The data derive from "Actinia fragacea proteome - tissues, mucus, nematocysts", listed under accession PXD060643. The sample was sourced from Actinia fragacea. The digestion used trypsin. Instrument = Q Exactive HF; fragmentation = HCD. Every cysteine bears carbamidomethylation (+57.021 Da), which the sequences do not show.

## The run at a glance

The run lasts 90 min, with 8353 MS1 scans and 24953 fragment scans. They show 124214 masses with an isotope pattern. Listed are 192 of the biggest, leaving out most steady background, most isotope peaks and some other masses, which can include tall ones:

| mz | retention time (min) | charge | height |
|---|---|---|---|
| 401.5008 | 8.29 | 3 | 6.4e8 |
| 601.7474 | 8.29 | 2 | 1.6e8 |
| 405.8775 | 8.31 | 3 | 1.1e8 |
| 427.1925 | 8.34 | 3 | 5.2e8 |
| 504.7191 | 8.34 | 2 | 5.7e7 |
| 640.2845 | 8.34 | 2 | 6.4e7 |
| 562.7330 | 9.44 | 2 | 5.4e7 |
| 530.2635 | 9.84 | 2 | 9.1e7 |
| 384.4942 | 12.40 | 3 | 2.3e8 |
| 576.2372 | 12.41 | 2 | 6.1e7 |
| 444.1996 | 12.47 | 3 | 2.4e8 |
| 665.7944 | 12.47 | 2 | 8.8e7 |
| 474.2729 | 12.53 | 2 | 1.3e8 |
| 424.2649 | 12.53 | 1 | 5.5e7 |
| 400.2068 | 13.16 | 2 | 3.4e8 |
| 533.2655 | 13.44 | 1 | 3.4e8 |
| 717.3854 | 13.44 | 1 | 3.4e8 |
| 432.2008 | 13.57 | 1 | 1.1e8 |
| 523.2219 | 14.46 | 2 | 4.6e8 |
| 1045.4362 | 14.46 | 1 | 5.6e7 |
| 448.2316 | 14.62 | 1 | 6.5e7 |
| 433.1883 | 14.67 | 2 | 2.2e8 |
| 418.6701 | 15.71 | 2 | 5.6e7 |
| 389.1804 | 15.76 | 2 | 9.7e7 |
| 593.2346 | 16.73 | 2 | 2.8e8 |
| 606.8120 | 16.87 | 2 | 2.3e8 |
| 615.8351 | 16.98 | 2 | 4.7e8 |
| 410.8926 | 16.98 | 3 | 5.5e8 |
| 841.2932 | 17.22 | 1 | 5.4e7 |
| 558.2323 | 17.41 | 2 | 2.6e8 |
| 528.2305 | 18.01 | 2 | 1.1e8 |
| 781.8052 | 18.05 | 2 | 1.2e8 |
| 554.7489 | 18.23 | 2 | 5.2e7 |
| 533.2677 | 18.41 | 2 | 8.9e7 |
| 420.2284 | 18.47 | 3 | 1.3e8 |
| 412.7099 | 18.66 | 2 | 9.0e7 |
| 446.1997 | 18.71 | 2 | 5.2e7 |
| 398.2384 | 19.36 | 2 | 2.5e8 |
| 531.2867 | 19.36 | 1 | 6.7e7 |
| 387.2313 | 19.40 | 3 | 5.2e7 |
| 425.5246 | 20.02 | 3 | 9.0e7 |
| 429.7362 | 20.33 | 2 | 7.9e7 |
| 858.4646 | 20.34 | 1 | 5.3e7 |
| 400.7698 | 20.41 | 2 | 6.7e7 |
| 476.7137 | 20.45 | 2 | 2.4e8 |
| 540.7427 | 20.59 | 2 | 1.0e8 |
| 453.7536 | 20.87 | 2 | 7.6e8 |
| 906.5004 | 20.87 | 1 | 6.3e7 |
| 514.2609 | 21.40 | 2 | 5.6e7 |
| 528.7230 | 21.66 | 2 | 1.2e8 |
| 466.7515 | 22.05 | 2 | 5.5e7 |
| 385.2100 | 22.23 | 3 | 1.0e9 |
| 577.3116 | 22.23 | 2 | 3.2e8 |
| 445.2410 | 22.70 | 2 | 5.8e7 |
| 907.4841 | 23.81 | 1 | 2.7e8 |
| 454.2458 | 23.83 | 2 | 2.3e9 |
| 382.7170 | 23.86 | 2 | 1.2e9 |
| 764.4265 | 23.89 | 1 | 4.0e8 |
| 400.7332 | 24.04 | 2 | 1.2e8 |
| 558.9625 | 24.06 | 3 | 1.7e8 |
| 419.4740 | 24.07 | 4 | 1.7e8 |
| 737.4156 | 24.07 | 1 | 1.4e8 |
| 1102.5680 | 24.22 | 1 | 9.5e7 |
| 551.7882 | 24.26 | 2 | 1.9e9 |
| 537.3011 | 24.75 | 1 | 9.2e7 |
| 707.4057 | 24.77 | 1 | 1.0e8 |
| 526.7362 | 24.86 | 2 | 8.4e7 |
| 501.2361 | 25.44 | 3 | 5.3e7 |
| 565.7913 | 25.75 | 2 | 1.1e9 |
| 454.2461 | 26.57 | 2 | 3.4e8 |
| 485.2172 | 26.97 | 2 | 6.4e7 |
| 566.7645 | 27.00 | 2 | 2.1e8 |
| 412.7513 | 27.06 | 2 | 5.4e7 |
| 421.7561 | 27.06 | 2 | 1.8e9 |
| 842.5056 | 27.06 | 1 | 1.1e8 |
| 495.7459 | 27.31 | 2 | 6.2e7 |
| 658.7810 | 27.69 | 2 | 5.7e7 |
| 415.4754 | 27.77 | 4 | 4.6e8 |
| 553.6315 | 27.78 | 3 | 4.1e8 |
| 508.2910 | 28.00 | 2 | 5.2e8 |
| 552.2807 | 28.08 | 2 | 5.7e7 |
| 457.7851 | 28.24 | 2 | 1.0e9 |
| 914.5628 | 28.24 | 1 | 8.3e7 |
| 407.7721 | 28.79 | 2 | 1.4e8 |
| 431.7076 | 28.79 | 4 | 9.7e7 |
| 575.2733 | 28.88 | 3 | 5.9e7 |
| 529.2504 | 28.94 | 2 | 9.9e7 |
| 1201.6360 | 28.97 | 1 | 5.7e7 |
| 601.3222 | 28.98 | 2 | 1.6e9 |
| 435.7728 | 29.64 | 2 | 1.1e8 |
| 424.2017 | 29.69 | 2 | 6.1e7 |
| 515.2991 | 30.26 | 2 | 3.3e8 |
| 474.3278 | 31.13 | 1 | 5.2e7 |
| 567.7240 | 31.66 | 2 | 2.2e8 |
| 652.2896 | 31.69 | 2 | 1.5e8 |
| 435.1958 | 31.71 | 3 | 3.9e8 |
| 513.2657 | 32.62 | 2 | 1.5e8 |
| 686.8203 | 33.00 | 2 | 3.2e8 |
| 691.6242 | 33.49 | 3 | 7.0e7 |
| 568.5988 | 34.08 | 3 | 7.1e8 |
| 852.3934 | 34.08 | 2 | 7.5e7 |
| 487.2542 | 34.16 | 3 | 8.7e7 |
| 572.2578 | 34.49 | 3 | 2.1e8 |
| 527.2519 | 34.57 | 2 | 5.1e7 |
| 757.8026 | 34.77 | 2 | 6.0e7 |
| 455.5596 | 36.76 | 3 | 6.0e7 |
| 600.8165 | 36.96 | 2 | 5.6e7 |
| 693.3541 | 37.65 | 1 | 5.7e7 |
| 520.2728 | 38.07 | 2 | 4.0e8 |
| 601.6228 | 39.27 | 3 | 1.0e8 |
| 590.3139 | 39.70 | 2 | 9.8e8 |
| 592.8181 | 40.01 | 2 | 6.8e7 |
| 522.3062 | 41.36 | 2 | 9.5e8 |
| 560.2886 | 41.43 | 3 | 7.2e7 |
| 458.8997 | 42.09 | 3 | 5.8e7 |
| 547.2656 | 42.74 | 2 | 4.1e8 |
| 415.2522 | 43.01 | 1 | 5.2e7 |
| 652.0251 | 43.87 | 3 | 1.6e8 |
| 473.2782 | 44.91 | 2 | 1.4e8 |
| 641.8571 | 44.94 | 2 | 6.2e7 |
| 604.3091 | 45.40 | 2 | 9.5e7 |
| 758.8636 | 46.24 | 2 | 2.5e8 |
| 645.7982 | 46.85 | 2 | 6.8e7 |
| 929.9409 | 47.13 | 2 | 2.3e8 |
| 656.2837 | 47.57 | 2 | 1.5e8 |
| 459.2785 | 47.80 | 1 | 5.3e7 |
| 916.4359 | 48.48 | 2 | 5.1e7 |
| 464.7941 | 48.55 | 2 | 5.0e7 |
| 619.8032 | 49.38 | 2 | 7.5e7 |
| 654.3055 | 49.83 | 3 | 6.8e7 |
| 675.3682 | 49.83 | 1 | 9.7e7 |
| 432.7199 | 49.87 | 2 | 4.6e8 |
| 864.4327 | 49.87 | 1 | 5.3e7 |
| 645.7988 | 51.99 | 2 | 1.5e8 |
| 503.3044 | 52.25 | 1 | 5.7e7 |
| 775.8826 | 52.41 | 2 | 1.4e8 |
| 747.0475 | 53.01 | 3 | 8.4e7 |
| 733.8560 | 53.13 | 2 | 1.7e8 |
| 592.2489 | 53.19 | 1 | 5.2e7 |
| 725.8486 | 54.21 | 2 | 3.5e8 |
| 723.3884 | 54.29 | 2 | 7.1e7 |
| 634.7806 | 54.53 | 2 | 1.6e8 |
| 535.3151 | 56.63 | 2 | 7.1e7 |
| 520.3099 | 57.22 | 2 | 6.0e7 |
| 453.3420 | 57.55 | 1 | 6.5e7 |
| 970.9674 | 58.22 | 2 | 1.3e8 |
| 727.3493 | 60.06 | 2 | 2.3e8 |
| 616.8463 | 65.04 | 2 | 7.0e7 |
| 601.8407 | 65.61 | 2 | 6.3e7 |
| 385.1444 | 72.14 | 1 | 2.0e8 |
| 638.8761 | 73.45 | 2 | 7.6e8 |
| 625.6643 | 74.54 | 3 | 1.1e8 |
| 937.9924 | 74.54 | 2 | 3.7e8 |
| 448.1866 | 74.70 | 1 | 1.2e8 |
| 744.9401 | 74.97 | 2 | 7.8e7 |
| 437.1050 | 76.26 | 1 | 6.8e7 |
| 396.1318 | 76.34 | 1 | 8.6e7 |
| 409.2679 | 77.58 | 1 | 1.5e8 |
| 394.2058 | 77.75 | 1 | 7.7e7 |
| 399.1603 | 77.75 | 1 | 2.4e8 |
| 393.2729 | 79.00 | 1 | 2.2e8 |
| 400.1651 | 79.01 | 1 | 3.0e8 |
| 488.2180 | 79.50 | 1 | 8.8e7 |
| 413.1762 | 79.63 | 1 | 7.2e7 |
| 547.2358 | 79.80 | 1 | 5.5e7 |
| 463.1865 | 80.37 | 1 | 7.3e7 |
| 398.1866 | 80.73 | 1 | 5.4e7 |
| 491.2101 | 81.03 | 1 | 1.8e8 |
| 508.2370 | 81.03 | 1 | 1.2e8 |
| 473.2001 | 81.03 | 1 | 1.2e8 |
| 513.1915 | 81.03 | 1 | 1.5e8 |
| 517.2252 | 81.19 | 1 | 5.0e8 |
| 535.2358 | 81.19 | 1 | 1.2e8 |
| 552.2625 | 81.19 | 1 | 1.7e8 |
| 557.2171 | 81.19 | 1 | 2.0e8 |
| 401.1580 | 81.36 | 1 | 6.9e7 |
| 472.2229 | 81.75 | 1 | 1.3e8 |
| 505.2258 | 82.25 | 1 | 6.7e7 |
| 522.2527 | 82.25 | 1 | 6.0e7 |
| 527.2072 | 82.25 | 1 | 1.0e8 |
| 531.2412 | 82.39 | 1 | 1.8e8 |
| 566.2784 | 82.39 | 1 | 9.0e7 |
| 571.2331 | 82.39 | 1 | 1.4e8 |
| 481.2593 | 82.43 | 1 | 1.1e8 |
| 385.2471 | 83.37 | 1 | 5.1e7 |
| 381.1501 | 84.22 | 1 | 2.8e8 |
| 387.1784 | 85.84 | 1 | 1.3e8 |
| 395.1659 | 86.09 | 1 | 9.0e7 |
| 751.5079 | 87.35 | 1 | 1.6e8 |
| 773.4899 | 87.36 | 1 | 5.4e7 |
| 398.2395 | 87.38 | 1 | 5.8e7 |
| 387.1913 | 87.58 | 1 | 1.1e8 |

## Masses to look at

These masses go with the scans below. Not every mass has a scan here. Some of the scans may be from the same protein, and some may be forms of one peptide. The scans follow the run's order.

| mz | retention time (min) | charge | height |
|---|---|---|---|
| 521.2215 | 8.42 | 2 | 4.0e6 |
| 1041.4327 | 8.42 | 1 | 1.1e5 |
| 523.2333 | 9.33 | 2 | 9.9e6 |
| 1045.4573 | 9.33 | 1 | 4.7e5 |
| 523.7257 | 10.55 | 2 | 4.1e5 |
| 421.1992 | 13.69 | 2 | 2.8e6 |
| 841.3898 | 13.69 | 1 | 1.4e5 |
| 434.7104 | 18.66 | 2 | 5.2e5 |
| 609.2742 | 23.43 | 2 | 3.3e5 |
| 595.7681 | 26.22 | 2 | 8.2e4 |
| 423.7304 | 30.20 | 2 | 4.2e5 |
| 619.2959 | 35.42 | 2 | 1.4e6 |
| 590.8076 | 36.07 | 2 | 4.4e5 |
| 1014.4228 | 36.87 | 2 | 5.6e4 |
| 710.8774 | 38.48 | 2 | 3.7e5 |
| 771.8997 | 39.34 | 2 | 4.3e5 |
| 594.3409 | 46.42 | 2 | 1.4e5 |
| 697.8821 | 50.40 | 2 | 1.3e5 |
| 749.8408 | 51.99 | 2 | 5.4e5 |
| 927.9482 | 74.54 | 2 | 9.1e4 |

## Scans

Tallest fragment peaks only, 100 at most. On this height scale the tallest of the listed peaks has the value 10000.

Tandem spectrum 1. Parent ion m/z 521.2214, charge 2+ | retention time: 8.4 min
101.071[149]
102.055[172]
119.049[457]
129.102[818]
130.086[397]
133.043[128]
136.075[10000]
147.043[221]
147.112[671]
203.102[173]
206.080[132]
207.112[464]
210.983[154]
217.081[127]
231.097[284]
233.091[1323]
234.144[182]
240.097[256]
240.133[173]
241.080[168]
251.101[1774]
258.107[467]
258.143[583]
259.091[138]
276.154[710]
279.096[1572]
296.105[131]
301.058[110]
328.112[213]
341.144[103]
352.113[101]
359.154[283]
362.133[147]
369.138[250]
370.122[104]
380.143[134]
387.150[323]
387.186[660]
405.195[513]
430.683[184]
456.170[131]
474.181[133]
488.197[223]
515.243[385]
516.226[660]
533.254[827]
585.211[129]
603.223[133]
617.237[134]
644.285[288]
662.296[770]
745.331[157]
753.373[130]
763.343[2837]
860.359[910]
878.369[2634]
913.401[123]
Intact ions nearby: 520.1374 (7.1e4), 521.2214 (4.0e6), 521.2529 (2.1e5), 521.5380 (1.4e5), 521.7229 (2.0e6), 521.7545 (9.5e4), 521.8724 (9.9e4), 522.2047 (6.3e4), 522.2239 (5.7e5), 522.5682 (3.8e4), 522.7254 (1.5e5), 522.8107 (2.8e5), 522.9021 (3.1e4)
Peaks accounted for: 147.112 (y1 +K) | 276.154 (y2 +E) | 405.195 (y3 +E) | 533.254 (y4 +Q) | 662.296 (y5 +E) | 763.343 (y6 +T) | 878.369 (y7 +D) | 279.096 (b2 +YD) | 380.143 (b3 +T) | 129.102 (y1-H2O) | 130.086 (y1-NH3) | 258.143 (y2-H2O) | 387.186 (y3-H2O) | 515.243 (y4-H2O) | 516.226 (y4-NH3) | 644.285 (y5-H2O) | 745.331 (y6-H2O) | 860.359 (y7-H2O) | 430.683 (y7-H2O++) | 362.133 (b3-H2O) | 251.101 (a2) | 203.102 (int. TE-CO) | 217.081 (int. DT) | 231.097 (int. TE) | 240.097 (int. EQ-H2O) | 241.080 (int. EE-H2O) | 258.107 (int. EQ) | 259.091 (int. EE) | 341.144 (int. TEQ-H2O) | 359.154 (int. TEQ) | 369.138 (int. EQE-H2O) | 387.150 (int. EQE) | 474.181 (int. DTEQ) | 488.197 (int. TEQE) | 101.071 (Q immonium) | 102.055 (E immonium) | 136.075 (Y immonium)
Leading candidate: YDTEQEEK, probability 99%
From: Transgelin-3-like (LOC116290246, A0A6P8H9H3, Actinia tenebrosa)

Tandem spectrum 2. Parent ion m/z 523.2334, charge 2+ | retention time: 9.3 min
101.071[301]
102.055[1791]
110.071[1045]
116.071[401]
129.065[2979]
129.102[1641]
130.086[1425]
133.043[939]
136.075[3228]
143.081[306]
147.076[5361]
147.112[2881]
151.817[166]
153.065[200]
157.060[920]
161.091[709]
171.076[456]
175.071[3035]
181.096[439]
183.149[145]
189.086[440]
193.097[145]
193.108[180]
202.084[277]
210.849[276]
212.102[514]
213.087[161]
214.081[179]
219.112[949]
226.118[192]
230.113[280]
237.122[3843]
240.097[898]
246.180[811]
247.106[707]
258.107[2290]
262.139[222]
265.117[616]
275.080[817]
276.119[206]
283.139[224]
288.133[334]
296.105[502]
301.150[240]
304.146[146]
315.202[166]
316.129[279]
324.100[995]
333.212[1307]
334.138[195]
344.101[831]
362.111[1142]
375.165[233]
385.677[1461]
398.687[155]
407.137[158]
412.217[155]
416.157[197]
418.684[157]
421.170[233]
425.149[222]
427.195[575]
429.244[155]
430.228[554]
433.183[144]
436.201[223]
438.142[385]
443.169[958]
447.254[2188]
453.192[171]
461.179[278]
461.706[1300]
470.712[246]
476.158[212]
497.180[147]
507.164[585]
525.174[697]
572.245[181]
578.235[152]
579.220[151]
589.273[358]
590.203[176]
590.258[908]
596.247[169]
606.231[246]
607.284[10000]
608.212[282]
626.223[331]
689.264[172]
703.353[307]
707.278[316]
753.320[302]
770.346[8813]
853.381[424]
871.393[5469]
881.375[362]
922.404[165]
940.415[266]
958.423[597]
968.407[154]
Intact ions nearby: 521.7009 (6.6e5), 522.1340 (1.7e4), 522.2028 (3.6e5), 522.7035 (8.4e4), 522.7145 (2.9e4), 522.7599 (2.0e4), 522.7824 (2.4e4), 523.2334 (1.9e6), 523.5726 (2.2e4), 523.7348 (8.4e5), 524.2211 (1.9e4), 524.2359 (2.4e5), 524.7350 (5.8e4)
Peaks accounted for: 147.112 (y1 +K) | 246.180 (y2 +V) | 333.212 (y3 +S) | 447.254 (y4 +N) | 607.284 (y5 +C) | 304.146 (y5++) | 770.346 (y6 +Y) | 385.677 (y6++) | 871.393 (y7 +T) | 436.201 (y7++) | 958.423 (y8 +S) | 175.071 (b2 +SS) | 276.119 (b3 +T) | 129.102 (y1-H2O) | 130.086 (y1-NH3) | 315.202 (y3-H2O) | 429.244 (y4-H2O) | 430.228 (y4-NH3) | 589.273 (y5-H2O) | 590.258 (y5-NH3) | 753.320 (y6-NH3) | 853.381 (y7-H2O) | 427.195 (y7-H2O++) | 940.415 (y8-H2O) | 470.712 (y8-H2O++) | 157.060 (b2-H2O) | 258.107 (b3-H2O) | 421.170 (b4-H2O) | 147.076 (a2) | 161.091 (int. ST-CO) | 171.076 (int. ST-H2O) | 189.086 (int. ST) | 237.122 (int. TY-CO) | 247.106 (int. TY-H2O) | 265.117 (int. TY) | 275.080 (int. CN) | 283.139 (int. NSV-H2O) | 296.105 (int. YC-CO) | 301.150 (int. NSV) | 324.100 (int. YC) | 344.101 (int. CNS-H2O) | 362.111 (int. CNS) | 407.137 (int. TYC-H2O) | 425.149 (int. TYC) | 438.142 (int. YCN) | 461.179 (int. CNSV) | 525.174 (int. YCNS) | 133.043 (C(cam) immonium) | 136.075 (Y immonium)
Leading candidate: SSTYCNSVK, probability 99%
From: U-actitoxin-Avd11a-like (LOC116294107, A0A6P8HXU6, Actinia tenebrosa)

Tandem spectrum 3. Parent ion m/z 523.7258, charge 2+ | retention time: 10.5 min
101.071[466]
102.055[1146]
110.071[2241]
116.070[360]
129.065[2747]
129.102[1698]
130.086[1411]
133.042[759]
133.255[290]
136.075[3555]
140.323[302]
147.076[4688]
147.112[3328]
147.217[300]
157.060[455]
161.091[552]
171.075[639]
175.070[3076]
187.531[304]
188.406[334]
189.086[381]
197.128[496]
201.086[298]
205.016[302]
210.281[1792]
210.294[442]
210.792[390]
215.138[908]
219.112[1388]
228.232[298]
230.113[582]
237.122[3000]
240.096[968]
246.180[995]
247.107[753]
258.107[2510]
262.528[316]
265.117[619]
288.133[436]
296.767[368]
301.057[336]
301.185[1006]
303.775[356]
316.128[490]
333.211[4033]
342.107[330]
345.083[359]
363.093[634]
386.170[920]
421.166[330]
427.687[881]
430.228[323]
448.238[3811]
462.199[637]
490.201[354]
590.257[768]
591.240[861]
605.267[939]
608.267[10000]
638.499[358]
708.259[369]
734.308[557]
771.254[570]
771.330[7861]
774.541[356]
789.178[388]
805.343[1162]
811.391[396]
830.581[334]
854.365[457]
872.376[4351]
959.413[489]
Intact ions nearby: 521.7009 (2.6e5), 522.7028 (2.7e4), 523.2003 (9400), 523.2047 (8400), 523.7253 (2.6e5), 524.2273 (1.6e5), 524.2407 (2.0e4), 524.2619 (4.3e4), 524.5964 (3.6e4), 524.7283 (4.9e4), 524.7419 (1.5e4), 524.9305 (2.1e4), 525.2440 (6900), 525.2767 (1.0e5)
Relative to scan 2, this peptide measures about 0.98 Da heavier. The peaks in common include scan 2's b2, y1, y2 and y3. Shifted by that mass, divided by the ion's charge: that scan's y4 to 448.238, y5 to 608.267, y6 to 771.330, y6++ to 386.170, y7 to 872.376.
Peaks accounted for: 147.112 (y1 +K) | 246.180 (y2 +V) | 333.211 (y3 +S) | 448.238 (y4 +N[Deamidated]) | 608.267 (y5 +C) | 771.330 (y6 +Y) | 386.170 (y6++) | 872.376 (y7 +T) | 959.413 (y8 +S) | 175.070 (b2 +SS) | 129.102 (y1-H2O) | 130.086 (y1-NH3) | 430.228 (y4-H2O) | 590.257 (y5-H2O) | 591.240 (y5-NH3) | 854.365 (y7-H2O) | 427.687 (y7-H2O++) | 157.060 (b2-H2O) | 258.107 (b3-H2O) | 421.166 (b4-H2O) | 147.076 (a2) | 161.091 (int. ST-CO) | 171.075 (int. ST-H2O) | 189.086 (int. ST) | 237.122 (int. TY-CO) | 247.107 (int. TY-H2O) | 265.117 (int. TY) | 345.083 (int. CN[Deamidated]S-H2O) | 363.093 (int. CN[Deamidated]S) | 133.042 (C(cam) immonium) | 136.075 (Y immonium)
Leading candidate: SSTYCN[Deamidated]SVK, probability 99%
From: U-actitoxin-Avd11a-like (LOC116294107, A0A6P8HXU6, Actinia tenebrosa)

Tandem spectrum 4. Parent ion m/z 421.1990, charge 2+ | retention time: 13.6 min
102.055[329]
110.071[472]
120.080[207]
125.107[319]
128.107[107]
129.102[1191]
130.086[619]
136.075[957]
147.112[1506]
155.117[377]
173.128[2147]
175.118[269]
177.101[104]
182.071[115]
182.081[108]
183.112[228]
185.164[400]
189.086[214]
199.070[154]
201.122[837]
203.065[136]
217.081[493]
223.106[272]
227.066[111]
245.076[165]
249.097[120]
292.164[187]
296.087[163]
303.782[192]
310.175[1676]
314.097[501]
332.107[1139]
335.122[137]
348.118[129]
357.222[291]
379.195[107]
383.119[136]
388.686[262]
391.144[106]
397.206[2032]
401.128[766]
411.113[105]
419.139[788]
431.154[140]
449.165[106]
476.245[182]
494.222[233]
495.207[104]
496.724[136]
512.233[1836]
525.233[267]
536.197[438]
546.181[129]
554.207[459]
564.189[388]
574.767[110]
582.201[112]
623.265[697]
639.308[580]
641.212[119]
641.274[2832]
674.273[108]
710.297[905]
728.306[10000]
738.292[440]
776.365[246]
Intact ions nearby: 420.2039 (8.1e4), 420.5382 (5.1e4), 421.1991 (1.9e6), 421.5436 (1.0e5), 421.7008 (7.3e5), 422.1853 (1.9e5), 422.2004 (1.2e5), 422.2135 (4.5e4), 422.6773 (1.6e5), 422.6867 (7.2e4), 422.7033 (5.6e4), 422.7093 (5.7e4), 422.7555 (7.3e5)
Peaks accounted for: 147.112 (y1 +K) | 310.175 (y2 +Y) | 397.206 (y3 +S) | 512.233 (y4 +D) | 641.274 (y5 +E) | 728.306 (y6 +S) | 201.122 (b2 +LS) | 129.102 (y1-H2O) | 130.086 (y1-NH3) | 292.164 (y2-H2O) | 379.195 (y3-H2O) | 494.222 (y4-H2O) | 495.207 (y4-NH3) | 623.265 (y5-H2O) | 710.297 (y6-H2O) | 183.112 (b2-H2O) | 173.128 (a2) | 189.086 (int. SE-CO) | 199.070 (int. SE-H2O) | 203.065 (int. DS) | 217.081 (int. SE) | 227.066 (int. ED-H2O) | 245.076 (int. ED) | 314.097 (int. SED-H2O) | 332.107 (int. SED) | 419.139 (int. SEDS) | 102.055 (E immonium) | 136.075 (Y immonium)
Leading candidate: LSEDSYK, probability 99%
From: 14-3-3-like protein (LOC116304787, A0A6P8IWK4, Actinia tenebrosa)

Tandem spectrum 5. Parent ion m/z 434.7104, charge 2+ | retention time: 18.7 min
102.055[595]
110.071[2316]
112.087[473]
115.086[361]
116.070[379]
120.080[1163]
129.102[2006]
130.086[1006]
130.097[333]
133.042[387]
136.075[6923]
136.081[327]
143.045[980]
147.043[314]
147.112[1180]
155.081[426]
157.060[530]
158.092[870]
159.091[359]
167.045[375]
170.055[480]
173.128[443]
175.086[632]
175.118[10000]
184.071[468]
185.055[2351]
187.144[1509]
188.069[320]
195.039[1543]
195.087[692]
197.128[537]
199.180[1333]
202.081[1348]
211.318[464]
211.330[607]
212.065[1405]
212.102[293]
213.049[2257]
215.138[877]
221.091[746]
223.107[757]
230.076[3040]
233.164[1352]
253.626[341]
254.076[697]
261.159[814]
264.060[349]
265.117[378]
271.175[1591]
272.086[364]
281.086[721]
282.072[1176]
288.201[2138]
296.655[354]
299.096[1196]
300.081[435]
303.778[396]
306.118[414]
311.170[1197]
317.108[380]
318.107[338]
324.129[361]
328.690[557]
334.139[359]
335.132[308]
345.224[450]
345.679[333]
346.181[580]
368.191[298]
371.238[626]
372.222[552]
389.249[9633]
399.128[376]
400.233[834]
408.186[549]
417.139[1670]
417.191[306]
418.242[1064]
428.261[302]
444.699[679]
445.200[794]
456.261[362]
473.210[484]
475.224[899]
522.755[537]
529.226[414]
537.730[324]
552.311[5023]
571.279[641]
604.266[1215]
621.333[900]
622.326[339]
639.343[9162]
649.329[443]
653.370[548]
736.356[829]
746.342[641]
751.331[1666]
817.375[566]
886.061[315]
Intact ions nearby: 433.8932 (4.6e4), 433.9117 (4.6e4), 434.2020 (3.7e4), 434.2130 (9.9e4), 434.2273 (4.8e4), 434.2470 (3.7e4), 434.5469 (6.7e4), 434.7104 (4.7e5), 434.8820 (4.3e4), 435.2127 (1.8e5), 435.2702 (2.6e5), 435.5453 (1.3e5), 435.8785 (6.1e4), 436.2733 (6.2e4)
Peaks accounted for: 175.118 (y1 +R) | 288.201 (y2 +I) | 389.249 (y3 +T) | 552.311 (y4 +Y) | 639.343 (y5 +S) | 230.076 (b2 +DN) | 317.108 (b3 +S) | 158.092 (y1-NH3) | 271.175 (y2-NH3) | 371.238 (y3-H2O) | 372.222 (y3-NH3) | 621.333 (y5-H2O) | 311.170 (y5-H2O++) | 736.356 (y6-NH3) | 368.191 (y6-H2O++) | 212.065 (b2-H2O) | 213.049 (b2-NH3) | 299.096 (b3-H2O) | 300.081 (b3-NH3) | 202.081 (a2) | 187.144 (int. TI-CO) | 197.128 (int. TI-H2O) | 215.138 (int. TI) | 265.117 (int. YT) | 112.087 (R-NH3 immonium) | 136.075 (Y immonium)
Leading candidate: DNSYTIR, probability 99%
From: Filamin-A-like (LOC116305872, A0A6P8IWE9, Actinia tenebrosa)

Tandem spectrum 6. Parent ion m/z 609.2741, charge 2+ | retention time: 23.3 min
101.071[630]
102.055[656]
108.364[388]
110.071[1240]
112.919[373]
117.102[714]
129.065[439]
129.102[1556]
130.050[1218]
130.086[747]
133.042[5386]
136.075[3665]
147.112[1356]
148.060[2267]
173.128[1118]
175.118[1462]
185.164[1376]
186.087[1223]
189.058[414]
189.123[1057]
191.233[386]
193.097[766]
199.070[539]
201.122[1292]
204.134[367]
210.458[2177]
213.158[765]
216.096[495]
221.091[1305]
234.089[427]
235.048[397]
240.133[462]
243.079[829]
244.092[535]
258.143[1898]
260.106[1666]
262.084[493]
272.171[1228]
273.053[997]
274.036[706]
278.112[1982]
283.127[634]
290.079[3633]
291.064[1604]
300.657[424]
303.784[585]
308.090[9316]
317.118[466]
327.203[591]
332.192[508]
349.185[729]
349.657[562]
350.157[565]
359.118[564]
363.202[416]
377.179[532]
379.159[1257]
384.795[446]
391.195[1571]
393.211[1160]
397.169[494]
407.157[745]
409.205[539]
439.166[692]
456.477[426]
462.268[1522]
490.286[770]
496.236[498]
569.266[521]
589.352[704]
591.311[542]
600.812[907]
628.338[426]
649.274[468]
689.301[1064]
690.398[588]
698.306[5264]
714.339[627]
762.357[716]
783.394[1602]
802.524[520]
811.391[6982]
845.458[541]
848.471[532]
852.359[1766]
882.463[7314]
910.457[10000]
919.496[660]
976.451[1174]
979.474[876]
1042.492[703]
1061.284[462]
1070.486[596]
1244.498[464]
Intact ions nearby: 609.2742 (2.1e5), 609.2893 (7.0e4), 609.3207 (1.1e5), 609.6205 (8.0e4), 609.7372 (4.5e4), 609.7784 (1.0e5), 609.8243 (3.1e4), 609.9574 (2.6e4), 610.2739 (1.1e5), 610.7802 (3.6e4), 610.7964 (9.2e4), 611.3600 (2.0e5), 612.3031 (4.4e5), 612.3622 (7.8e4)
Peaks accounted for: 148.060 (y1 +E) | 308.090 (y2 +C) | 407.157 (y3 +V) | 569.266 (b5) | 698.306 (b6 +E) | 349.657 (b6++) | 811.391 (b7 +I) | 910.457 (b8 +V) | 1070.486 (b9 +C) | 130.050 (y1-H2O) | 290.079 (y2-H2O) | 783.394 (a7) | 882.463 (a8) | 1042.492 (a9) | 102.055 (E immonium) | 133.042 (C(cam) immonium)
Leading candidate: RPGEEEIVCE, probability 99%
From: Filamin-A-like (LOC116305872, A0A6P8IWE9, Actinia tenebrosa)

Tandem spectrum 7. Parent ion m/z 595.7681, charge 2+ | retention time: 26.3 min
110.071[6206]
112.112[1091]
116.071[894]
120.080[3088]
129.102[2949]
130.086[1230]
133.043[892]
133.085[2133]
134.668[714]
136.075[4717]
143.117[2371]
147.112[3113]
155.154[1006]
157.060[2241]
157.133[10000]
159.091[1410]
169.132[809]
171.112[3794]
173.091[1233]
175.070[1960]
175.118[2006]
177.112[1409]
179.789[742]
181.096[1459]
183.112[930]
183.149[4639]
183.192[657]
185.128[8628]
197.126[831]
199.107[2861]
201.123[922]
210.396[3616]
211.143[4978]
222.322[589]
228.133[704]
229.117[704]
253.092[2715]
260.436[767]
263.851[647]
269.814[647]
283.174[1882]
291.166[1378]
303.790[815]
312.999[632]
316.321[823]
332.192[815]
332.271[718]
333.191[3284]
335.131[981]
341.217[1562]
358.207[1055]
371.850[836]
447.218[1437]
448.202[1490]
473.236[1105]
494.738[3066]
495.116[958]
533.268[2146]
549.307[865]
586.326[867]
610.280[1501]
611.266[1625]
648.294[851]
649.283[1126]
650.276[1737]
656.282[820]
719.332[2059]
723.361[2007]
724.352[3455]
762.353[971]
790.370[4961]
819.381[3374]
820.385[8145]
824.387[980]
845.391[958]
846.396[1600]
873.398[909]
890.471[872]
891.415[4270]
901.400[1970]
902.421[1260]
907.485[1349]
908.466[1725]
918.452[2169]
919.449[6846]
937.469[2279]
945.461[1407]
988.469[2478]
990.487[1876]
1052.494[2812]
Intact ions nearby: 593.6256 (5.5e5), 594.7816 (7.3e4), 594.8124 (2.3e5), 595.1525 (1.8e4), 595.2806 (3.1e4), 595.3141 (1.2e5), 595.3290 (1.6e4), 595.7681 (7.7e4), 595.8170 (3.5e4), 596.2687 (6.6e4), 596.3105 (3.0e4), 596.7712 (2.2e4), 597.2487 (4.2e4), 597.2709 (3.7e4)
Peaks accounted for: 147.112 (y1 +K) | 333.191 (y2 +W) | 533.268 (y4 +AE) | 648.294 (y5 +D) | 719.332 (y6 +A) | 790.370 (y7 +A) | 891.415 (y8 +T) | 988.469 (y9 +P) | 494.738 (y9++) | 129.102 (y1-H2O) | 130.086 (y1-NH3) | 873.398 (y8-H2O) | 175.070 (a2) | 159.091 (W immonium)
Leading candidate: SDPTAADAEWK, probability 99%
From: Filamin-A-like (LOC116305872, A0A6P8IWE9, Actinia tenebrosa)

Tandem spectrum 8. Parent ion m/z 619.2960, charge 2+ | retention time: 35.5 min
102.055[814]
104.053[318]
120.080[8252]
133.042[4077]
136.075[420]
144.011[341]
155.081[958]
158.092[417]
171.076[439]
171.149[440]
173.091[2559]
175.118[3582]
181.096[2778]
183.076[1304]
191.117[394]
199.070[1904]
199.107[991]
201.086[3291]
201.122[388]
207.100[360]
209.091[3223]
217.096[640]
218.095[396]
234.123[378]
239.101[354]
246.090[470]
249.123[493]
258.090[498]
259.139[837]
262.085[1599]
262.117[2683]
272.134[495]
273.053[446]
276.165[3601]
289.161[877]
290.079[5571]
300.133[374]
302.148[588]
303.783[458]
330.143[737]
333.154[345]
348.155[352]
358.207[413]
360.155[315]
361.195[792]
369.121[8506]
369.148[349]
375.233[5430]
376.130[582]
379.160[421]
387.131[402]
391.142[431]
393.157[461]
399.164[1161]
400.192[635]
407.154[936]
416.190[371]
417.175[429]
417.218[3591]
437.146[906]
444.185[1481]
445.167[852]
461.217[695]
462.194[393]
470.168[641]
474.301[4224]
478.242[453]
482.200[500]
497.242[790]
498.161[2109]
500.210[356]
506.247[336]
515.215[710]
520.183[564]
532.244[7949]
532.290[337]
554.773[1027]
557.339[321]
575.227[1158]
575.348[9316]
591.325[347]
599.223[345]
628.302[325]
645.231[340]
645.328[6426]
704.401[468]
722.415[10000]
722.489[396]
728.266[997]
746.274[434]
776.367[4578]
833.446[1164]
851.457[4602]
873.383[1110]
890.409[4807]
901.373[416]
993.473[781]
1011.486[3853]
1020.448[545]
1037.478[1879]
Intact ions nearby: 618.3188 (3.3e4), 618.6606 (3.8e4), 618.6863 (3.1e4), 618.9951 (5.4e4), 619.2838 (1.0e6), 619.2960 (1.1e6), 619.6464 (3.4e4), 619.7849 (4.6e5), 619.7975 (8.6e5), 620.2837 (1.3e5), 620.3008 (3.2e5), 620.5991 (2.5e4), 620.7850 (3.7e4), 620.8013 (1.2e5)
Peaks accounted for: 175.118 (y1 +R) | 276.165 (y2 +T) | 375.233 (y3 +V) | 474.301 (y4 +V) | 575.348 (y5 +T) | 722.415 (y6 +F) | 851.457 (y7 +E) | 1011.486 (y8 +C) | 506.247 (y8++) | 554.773 (y9++ +P) | 387.131 (b3 +EPC) | 158.092 (y1-NH3) | 259.139 (y2-NH3) | 358.207 (y3-NH3) | 557.339 (y5-H2O) | 704.401 (y6-H2O) | 833.446 (y7-H2O) | 993.473 (y8-H2O) | 497.242 (y8-H2O++) | 209.091 (b2-H2O) | 369.121 (b3-H2O) | 498.161 (b4-H2O) | 645.231 (b5-H2O) | 746.274 (b6-H2O) | 102.055 (a1) | 199.107 (a2) | 201.122 (int. TV) | 249.123 (int. FT) | 258.090 (int. PC) | 262.085 (int. CE-CO) | 290.079 (int. CE) | 437.146 (int. CEF) | 120.080 (F immonium) | 133.042 (C(cam) immonium)
Leading candidate: EPCEFTVVTR, probability 99%
From: Filamin-A-like (LOC116305872, A0A6P8IWE9, Actinia tenebrosa)

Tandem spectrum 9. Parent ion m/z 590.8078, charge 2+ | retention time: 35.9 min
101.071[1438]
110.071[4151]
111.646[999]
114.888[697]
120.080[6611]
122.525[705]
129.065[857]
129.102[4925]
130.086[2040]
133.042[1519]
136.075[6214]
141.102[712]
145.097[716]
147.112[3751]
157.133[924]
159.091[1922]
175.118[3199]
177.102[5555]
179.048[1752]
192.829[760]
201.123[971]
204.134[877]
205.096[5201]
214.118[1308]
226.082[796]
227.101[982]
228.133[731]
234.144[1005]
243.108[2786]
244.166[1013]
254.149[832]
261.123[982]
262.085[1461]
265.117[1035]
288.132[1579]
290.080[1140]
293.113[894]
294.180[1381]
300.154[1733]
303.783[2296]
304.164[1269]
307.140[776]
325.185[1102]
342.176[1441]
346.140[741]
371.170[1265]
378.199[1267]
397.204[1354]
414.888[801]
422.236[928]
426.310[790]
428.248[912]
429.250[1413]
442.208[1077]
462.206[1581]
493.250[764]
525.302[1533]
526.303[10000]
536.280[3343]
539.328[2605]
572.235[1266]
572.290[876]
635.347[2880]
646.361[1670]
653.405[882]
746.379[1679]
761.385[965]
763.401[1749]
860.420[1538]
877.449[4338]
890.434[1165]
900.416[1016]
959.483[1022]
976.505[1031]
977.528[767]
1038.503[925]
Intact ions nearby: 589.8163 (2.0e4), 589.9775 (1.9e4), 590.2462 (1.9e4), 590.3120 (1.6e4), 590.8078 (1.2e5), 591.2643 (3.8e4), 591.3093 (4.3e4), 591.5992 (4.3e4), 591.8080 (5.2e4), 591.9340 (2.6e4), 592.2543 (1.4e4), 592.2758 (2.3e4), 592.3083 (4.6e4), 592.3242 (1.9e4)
Peaks accounted for: 147.112 (y1 +K) | 294.180 (y2 +F) | 422.236 (y3 +Q) | 536.280 (y4 +N) | 635.347 (y5 +V) | 763.401 (y6 +Q) | 877.449 (y7 +N) | 976.505 (y8 +V) | 205.096 (b2 +GF) | 304.164 (b3 +V) | 129.102 (y1-H2O) | 130.086 (y1-NH3) | 746.379 (y6-NH3) | 860.420 (y7-NH3) | 959.483 (y8-NH3) | 177.102 (a2) | 342.176 (int. VNQ) | 101.071 (Q immonium) | 120.080 (F immonium)
Leading candidate: GFVNQVNQFK, probability 99%
From: Filamin-A-like (LOC116305872, A0A6P8IWE9, Actinia tenebrosa)

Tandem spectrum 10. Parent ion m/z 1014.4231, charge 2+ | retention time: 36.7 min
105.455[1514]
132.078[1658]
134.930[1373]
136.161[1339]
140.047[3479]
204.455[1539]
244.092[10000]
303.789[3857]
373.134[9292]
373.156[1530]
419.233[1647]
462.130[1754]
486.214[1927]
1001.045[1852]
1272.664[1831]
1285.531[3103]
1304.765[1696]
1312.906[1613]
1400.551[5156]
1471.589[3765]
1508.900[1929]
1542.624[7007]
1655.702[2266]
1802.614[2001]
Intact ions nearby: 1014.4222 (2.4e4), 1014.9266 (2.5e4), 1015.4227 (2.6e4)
Peaks accounted for: 1285.531 (y11) | 1400.551 (y12 +N[Deamidated]) | 1471.589 (y13 +A) | 1542.624 (y14 +A) | 1655.702 (y15 +I) | 244.092 (b2 +NE) | 373.134 (b3 +E) | 486.214 (b4 +I)
Leading candidate: NEEIAAN[Deamidated]NSMEAYDEAQK, probability 85%
From: 14-3-3-like protein (LOC116304787, A0A6P8IWK4, Actinia tenebrosa)

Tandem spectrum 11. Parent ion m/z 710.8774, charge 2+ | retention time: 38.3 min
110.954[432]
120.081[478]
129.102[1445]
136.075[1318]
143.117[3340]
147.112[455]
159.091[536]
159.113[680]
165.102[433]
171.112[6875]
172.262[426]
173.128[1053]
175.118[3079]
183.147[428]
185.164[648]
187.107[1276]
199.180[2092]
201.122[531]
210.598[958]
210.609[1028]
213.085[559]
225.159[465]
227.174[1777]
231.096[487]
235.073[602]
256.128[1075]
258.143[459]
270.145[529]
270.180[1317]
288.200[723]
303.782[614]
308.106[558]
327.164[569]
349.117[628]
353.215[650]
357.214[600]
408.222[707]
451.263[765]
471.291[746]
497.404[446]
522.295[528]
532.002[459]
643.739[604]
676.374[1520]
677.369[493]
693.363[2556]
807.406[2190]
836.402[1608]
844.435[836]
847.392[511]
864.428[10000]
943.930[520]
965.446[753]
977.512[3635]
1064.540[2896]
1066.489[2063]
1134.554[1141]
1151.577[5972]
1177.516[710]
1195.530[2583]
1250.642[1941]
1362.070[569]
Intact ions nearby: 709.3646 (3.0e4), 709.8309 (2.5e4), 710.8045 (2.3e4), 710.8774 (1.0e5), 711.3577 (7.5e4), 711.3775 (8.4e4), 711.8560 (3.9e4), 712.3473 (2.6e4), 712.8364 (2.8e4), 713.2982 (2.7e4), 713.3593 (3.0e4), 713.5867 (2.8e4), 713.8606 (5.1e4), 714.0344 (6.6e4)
Peaks accounted for: 175.118 (y1 +R) | 288.200 (y2 +I) | 693.363 (y6) | 807.406 (y7 +N) | 864.428 (y8 +G) | 977.512 (y9 +L) | 1064.540 (y10 +S) | 1151.577 (y11 +S) | 1250.642 (y12 +V) | 171.112 (b2 +AV) | 270.180 (b3 +V) | 357.214 (b4 +S) | 1134.554 (y11-NH3) | 143.117 (a2) | 159.113 (int. VS-CO) | 173.128 (int. SL-CO) | 187.107 (int. VS) | 201.122 (int. SL) | 258.143 (int. SLG) | 136.075 (Y immonium)
Leading candidate: AVVSSLGNGNYAIR, probability 99%
From: Filamin-A-like (LOC116305872, A0A6P8IWE9, Actinia tenebrosa)

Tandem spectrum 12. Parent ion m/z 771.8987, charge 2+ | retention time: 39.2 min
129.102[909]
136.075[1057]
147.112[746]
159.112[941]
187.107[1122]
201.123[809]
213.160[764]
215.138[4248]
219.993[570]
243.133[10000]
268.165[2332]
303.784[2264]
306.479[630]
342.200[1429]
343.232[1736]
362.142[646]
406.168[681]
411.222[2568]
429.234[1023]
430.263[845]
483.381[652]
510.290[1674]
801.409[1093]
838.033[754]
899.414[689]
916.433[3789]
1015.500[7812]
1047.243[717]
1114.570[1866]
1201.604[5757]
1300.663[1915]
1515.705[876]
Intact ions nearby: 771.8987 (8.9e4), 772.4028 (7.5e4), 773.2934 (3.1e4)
Peaks accounted for: 147.112 (y1 +K) | 343.232 (y3 +PV) | 430.263 (y4 +S) | 801.409 (y7 +EQN) | 916.433 (y8 +D) | 1015.500 (y9 +V) | 1114.570 (y10 +V) | 1201.604 (y11 +S) | 1300.663 (y12 +V) | 243.133 (b2 +LE) | 342.200 (b3 +V) | 429.234 (b4 +S) | 129.102 (y1-H2O) | 899.414 (y8-NH3) | 411.222 (b4-H2O) | 510.290 (b5-H2O) | 215.138 (a2) | 159.112 (int. VS-CO) | 187.107 (int. VS)
Leading candidate: LEVSVVDEQNSPVK, probability 99%
From: Filamin-A-like (LOC116305872, A0A6P8IWE9, Actinia tenebrosa)

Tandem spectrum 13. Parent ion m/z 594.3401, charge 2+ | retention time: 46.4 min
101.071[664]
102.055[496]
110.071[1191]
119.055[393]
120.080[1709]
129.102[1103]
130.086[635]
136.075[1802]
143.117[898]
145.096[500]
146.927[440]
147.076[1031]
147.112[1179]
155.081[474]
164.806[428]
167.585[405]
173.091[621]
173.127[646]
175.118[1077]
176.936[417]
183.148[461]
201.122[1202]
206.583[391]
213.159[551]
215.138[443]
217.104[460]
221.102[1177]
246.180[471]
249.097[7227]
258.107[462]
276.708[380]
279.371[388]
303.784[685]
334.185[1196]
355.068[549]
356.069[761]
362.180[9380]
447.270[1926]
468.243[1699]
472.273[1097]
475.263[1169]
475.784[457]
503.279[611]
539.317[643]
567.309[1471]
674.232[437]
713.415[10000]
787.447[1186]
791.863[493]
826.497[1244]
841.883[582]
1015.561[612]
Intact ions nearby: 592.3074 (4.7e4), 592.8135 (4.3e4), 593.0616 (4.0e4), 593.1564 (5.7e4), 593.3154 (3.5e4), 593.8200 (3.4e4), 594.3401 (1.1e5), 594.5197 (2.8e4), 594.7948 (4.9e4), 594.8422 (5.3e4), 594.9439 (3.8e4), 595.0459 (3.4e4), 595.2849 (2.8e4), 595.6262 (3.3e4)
Peaks accounted for: 147.112 (y1 +K) | 246.180 (y2 +V) | 503.279 (y4 +EQ) | 713.415 (y6 +PL) | 826.497 (y7 +I) | 249.097 (b2 +[Gln->pyro-Glu]-QH) | 362.180 (b3 +L) | 475.263 (b4 +I) | 129.102 (y1-H2O) | 130.086 (y1-NH3) | 221.102 (a2) | 334.185 (a3) | 447.270 (a4) | 258.107 (int. EQ) | 468.243 (int. PLEQ) | 567.309 (int. PLEQV) | 101.071 (Q immonium) | 102.055 (E immonium) | 110.071 (H immonium)
Leading candidate: [Gln->pyro-Glu]-QHLIPLEQVK, probability 99%
From: Pleckstrin homology domain-containing family F member 2-like (LOC116304452, A0A6P8ISZ8, Actinia tenebrosa)

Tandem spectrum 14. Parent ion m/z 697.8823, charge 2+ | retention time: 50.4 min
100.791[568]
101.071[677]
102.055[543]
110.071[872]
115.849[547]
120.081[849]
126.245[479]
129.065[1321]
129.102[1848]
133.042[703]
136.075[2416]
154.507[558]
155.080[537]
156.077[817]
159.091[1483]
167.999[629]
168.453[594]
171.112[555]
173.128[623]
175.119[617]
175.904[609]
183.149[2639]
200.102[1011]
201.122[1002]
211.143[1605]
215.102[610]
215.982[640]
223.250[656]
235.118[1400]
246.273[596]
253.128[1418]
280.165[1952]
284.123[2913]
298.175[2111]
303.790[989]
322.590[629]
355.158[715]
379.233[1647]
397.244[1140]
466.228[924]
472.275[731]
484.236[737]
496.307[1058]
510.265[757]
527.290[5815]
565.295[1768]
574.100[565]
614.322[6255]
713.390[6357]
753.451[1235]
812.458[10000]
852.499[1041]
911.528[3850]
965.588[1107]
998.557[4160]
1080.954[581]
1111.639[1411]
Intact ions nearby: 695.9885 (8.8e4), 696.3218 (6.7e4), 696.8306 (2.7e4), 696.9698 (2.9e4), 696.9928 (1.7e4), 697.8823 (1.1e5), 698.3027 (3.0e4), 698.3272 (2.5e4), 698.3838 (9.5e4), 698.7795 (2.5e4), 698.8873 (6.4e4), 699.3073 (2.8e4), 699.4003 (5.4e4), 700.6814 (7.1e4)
Peaks accounted for: 175.119 (y1 +R) | 527.290 (y5) | 614.322 (y6 +S) | 713.390 (y7 +V) | 812.458 (y8 +V) | 911.528 (y9 +V) | 998.557 (y10 +S) | 1111.639 (y11 +L) | 284.123 (b3 +DAP) | 484.236 (b5 +LS) | 510.265 (y5-NH3) | 466.228 (b5-H2O) | 565.295 (b6-H2O) | 173.128 (int. LS-CO) | 183.149 (int. PL-CO) | 201.122 (int. LS) | 211.143 (int. PL) | 280.165 (int. PLS-H2O) | 298.175 (int. PLS) | 397.244 (int. PLSV) | 496.307 (int. PLSVV)
Leading candidate: DAPLSVVVSPPTGR, probability 99%
From: Filamin-A-like (LOC116305872, A0A6P8IWE9, Actinia tenebrosa)

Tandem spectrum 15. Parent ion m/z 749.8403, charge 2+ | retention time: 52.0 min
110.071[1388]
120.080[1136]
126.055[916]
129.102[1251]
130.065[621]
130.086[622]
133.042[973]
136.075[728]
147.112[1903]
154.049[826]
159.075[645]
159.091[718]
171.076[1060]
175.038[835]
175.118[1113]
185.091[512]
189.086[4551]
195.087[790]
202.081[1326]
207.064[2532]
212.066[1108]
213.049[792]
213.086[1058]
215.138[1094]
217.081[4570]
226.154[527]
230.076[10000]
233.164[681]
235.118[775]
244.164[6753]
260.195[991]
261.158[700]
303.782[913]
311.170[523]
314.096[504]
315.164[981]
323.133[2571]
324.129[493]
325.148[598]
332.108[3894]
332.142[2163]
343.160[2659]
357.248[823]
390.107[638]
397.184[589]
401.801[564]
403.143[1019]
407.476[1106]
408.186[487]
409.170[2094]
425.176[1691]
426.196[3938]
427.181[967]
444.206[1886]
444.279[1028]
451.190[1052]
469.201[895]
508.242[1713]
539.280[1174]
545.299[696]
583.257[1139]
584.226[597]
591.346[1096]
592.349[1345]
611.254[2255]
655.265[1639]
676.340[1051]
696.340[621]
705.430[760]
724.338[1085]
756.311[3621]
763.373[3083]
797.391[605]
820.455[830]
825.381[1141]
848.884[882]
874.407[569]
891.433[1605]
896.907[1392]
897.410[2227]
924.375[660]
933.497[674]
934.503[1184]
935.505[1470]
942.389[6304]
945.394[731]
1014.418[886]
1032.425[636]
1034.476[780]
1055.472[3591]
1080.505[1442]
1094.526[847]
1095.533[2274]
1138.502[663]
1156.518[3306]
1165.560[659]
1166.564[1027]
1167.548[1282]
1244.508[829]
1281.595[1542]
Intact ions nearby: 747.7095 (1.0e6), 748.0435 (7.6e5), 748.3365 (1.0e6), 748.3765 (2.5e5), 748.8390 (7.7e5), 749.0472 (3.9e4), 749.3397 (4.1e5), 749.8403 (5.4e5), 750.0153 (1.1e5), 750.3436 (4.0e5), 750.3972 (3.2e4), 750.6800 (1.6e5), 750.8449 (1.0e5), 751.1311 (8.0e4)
Peaks accounted for: 332.142 (y3 +PSE) | 469.201 (y4 +H) | 584.226 (y5 +D) | 655.265 (y6 +A) | 756.311 (y7 +T) | 942.389 (y8 +W) | 1055.472 (y9 +L) | 1156.518 (y10 +T) | 230.076 (b2 +DN) | 343.160 (b3 +L) | 444.206 (b4 +T) | 217.081 (y2-H2O) | 451.190 (y4-H2O) | 924.375 (y8-H2O) | 1138.502 (y10-H2O) | 212.066 (b2-H2O) | 213.049 (b2-NH3) | 325.148 (b3-H2O) | 426.196 (b4-H2O) | 427.181 (b4-NH3) | 539.280 (b5-H2O) | 202.081 (a2) | 315.164 (a3) | 324.129 (int. ADH) | 425.176 (int. TADH) | 110.071 (H immonium) | 159.091 (W immonium)
Leading candidate: DNLTLWTADHPSE, probability 99%
From: 14-3-3-like protein (LOC116304787, A0A6P8IWK4, Actinia tenebrosa)

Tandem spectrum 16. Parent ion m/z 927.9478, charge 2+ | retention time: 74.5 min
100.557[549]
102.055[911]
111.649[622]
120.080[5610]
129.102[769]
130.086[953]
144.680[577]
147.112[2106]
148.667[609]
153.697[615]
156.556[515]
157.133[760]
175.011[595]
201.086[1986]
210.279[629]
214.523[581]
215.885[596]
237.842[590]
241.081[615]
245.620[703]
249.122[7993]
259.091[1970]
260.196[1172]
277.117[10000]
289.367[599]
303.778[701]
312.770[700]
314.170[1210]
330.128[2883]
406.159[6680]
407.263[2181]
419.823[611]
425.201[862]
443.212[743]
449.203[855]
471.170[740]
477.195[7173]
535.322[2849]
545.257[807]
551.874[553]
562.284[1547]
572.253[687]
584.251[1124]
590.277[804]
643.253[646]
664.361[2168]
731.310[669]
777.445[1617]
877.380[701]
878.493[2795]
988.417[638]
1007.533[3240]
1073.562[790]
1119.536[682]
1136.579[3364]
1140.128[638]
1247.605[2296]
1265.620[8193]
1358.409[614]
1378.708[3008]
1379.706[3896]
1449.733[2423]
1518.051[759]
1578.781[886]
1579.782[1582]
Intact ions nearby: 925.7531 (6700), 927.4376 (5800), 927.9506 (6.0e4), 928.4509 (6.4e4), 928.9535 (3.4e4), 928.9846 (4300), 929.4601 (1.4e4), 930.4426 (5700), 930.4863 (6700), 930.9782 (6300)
Peaks accounted for: 147.112 (y1 +K) | 260.196 (y2 +L) | 407.263 (y3 +F) | 535.322 (y4 +Q) | 664.361 (y5 +E) | 777.445 (y6 +L) | 878.493 (y7 +T) | 1007.533 (y8 +E) | 1136.579 (y9 +E) | 1265.620 (y10 +E) | 1378.708 (y11 +I) | 1449.733 (y12 +A) | 1578.781 (y13 +E) | 277.117 (b2 +FE) | 406.159 (b3 +E) | 477.195 (b4 +A) | 590.277 (b5 +I) | 129.102 (y1-H2O) | 130.086 (y1-NH3) | 1247.605 (y10-H2O) | 249.122 (a2) | 449.203 (a4) | 562.284 (a5) | 201.086 (int. EA) | 241.081 (int. EE-H2O) | 259.091 (int. EE) | 314.170 (int. EAI) | 330.128 (int. EEA) | 443.212 (int. EEAI) | 102.055 (E immonium) | 120.080 (F immonium) | 1379.706 (y11 M+1) | 1579.782 (y13 M+1)
Leading candidate: FEEAIEEETLEQFLK, probability 99%
From: SH3 domain-binding glutamic acid-rich-like protein (LOC116303176, A0A6P8INB4, Actinia tenebrosa)

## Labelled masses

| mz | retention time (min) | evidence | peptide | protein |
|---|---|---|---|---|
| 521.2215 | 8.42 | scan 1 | YDTEQEEK | Transgelin-3-like (A0A6P8H9H3) |
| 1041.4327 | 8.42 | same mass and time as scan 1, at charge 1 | YDTEQEEK | Transgelin-3-like (A0A6P8H9H3) |
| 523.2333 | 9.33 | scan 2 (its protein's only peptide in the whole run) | SSTYCNSVK | U-actitoxin-Avd11a-like (A0A6P8HXU6) (rests on one peptide) |
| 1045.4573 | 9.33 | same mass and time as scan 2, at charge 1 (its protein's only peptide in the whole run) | SSTYCNSVK | U-actitoxin-Avd11a-like (A0A6P8HXU6) (rests on one peptide) |
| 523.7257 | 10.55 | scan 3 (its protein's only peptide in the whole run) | SSTYCN[Deamidated]SVK | U-actitoxin-Avd11a-like (A0A6P8HXU6) (rests on one peptide) |
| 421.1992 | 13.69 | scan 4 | LSEDSYK | 14-3-3-like protein (A0A6P8IWK4) |
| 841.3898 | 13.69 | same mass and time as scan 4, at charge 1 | LSEDSYK | 14-3-3-like protein (A0A6P8IWK4) |
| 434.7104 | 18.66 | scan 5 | DNSYTIR | Filamin-A-like (A0A6P8IWE9) |
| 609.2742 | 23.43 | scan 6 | RPGEEEIVCE | Filamin-A-like (A0A6P8IWE9) |
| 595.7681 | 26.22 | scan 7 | SDPTAADAEWK | Filamin-A-like (A0A6P8IWE9) |
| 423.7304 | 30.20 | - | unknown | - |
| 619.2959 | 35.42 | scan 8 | EPCEFTVVTR | Filamin-A-like (A0A6P8IWE9) |
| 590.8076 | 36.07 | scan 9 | GFVNQVNQFK | Filamin-A-like (A0A6P8IWE9) |
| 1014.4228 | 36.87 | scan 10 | NEEIAAN[Deamidated]NSMEAYDEAQK | 14-3-3-like protein (A0A6P8IWK4) |
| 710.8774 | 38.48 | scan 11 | AVVSSLGNGNYAIR | Filamin-A-like (A0A6P8IWE9) |
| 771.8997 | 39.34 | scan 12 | LEVSVVDEQNSPVK | Filamin-A-like (A0A6P8IWE9) |
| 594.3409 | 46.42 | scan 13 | [Gln->pyro-Glu]-QHLIPLEQVK | Pleckstrin homology domain-containing family F member 2-like (A0A6P8ISZ8) |
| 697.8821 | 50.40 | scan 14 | DAPLSVVVSPPTGR | Filamin-A-like (A0A6P8IWE9) |
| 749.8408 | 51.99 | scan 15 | DNLTLWTADHPSE | 14-3-3-like protein (A0A6P8IWK4) |
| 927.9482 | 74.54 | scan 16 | FEEAIEEETLEQFLK | SH3 domain-binding glutamic acid-rich-like protein (A0A6P8INB4) |

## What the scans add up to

- Scans 4, 10 and 15: 3 peptides of 14-3-3-like protein (LOC116304787, A0A6P8IWK4, Actinia tenebrosa). These scans cover residues 143-160, 212-218 and 229-241 of its 260 residues.
- Scans 5, 6, 7, 8, 9, 11, 12 and 14: 8 peptides of Filamin-A-like (LOC116305872, A0A6P8IWE9, Actinia tenebrosa). These scans cover residues 14-24, 762-771, 876-889, 1356-1369, 1633-1642, 2424-2433, 2499-2505 and 2683-2696 of its 2923 residues.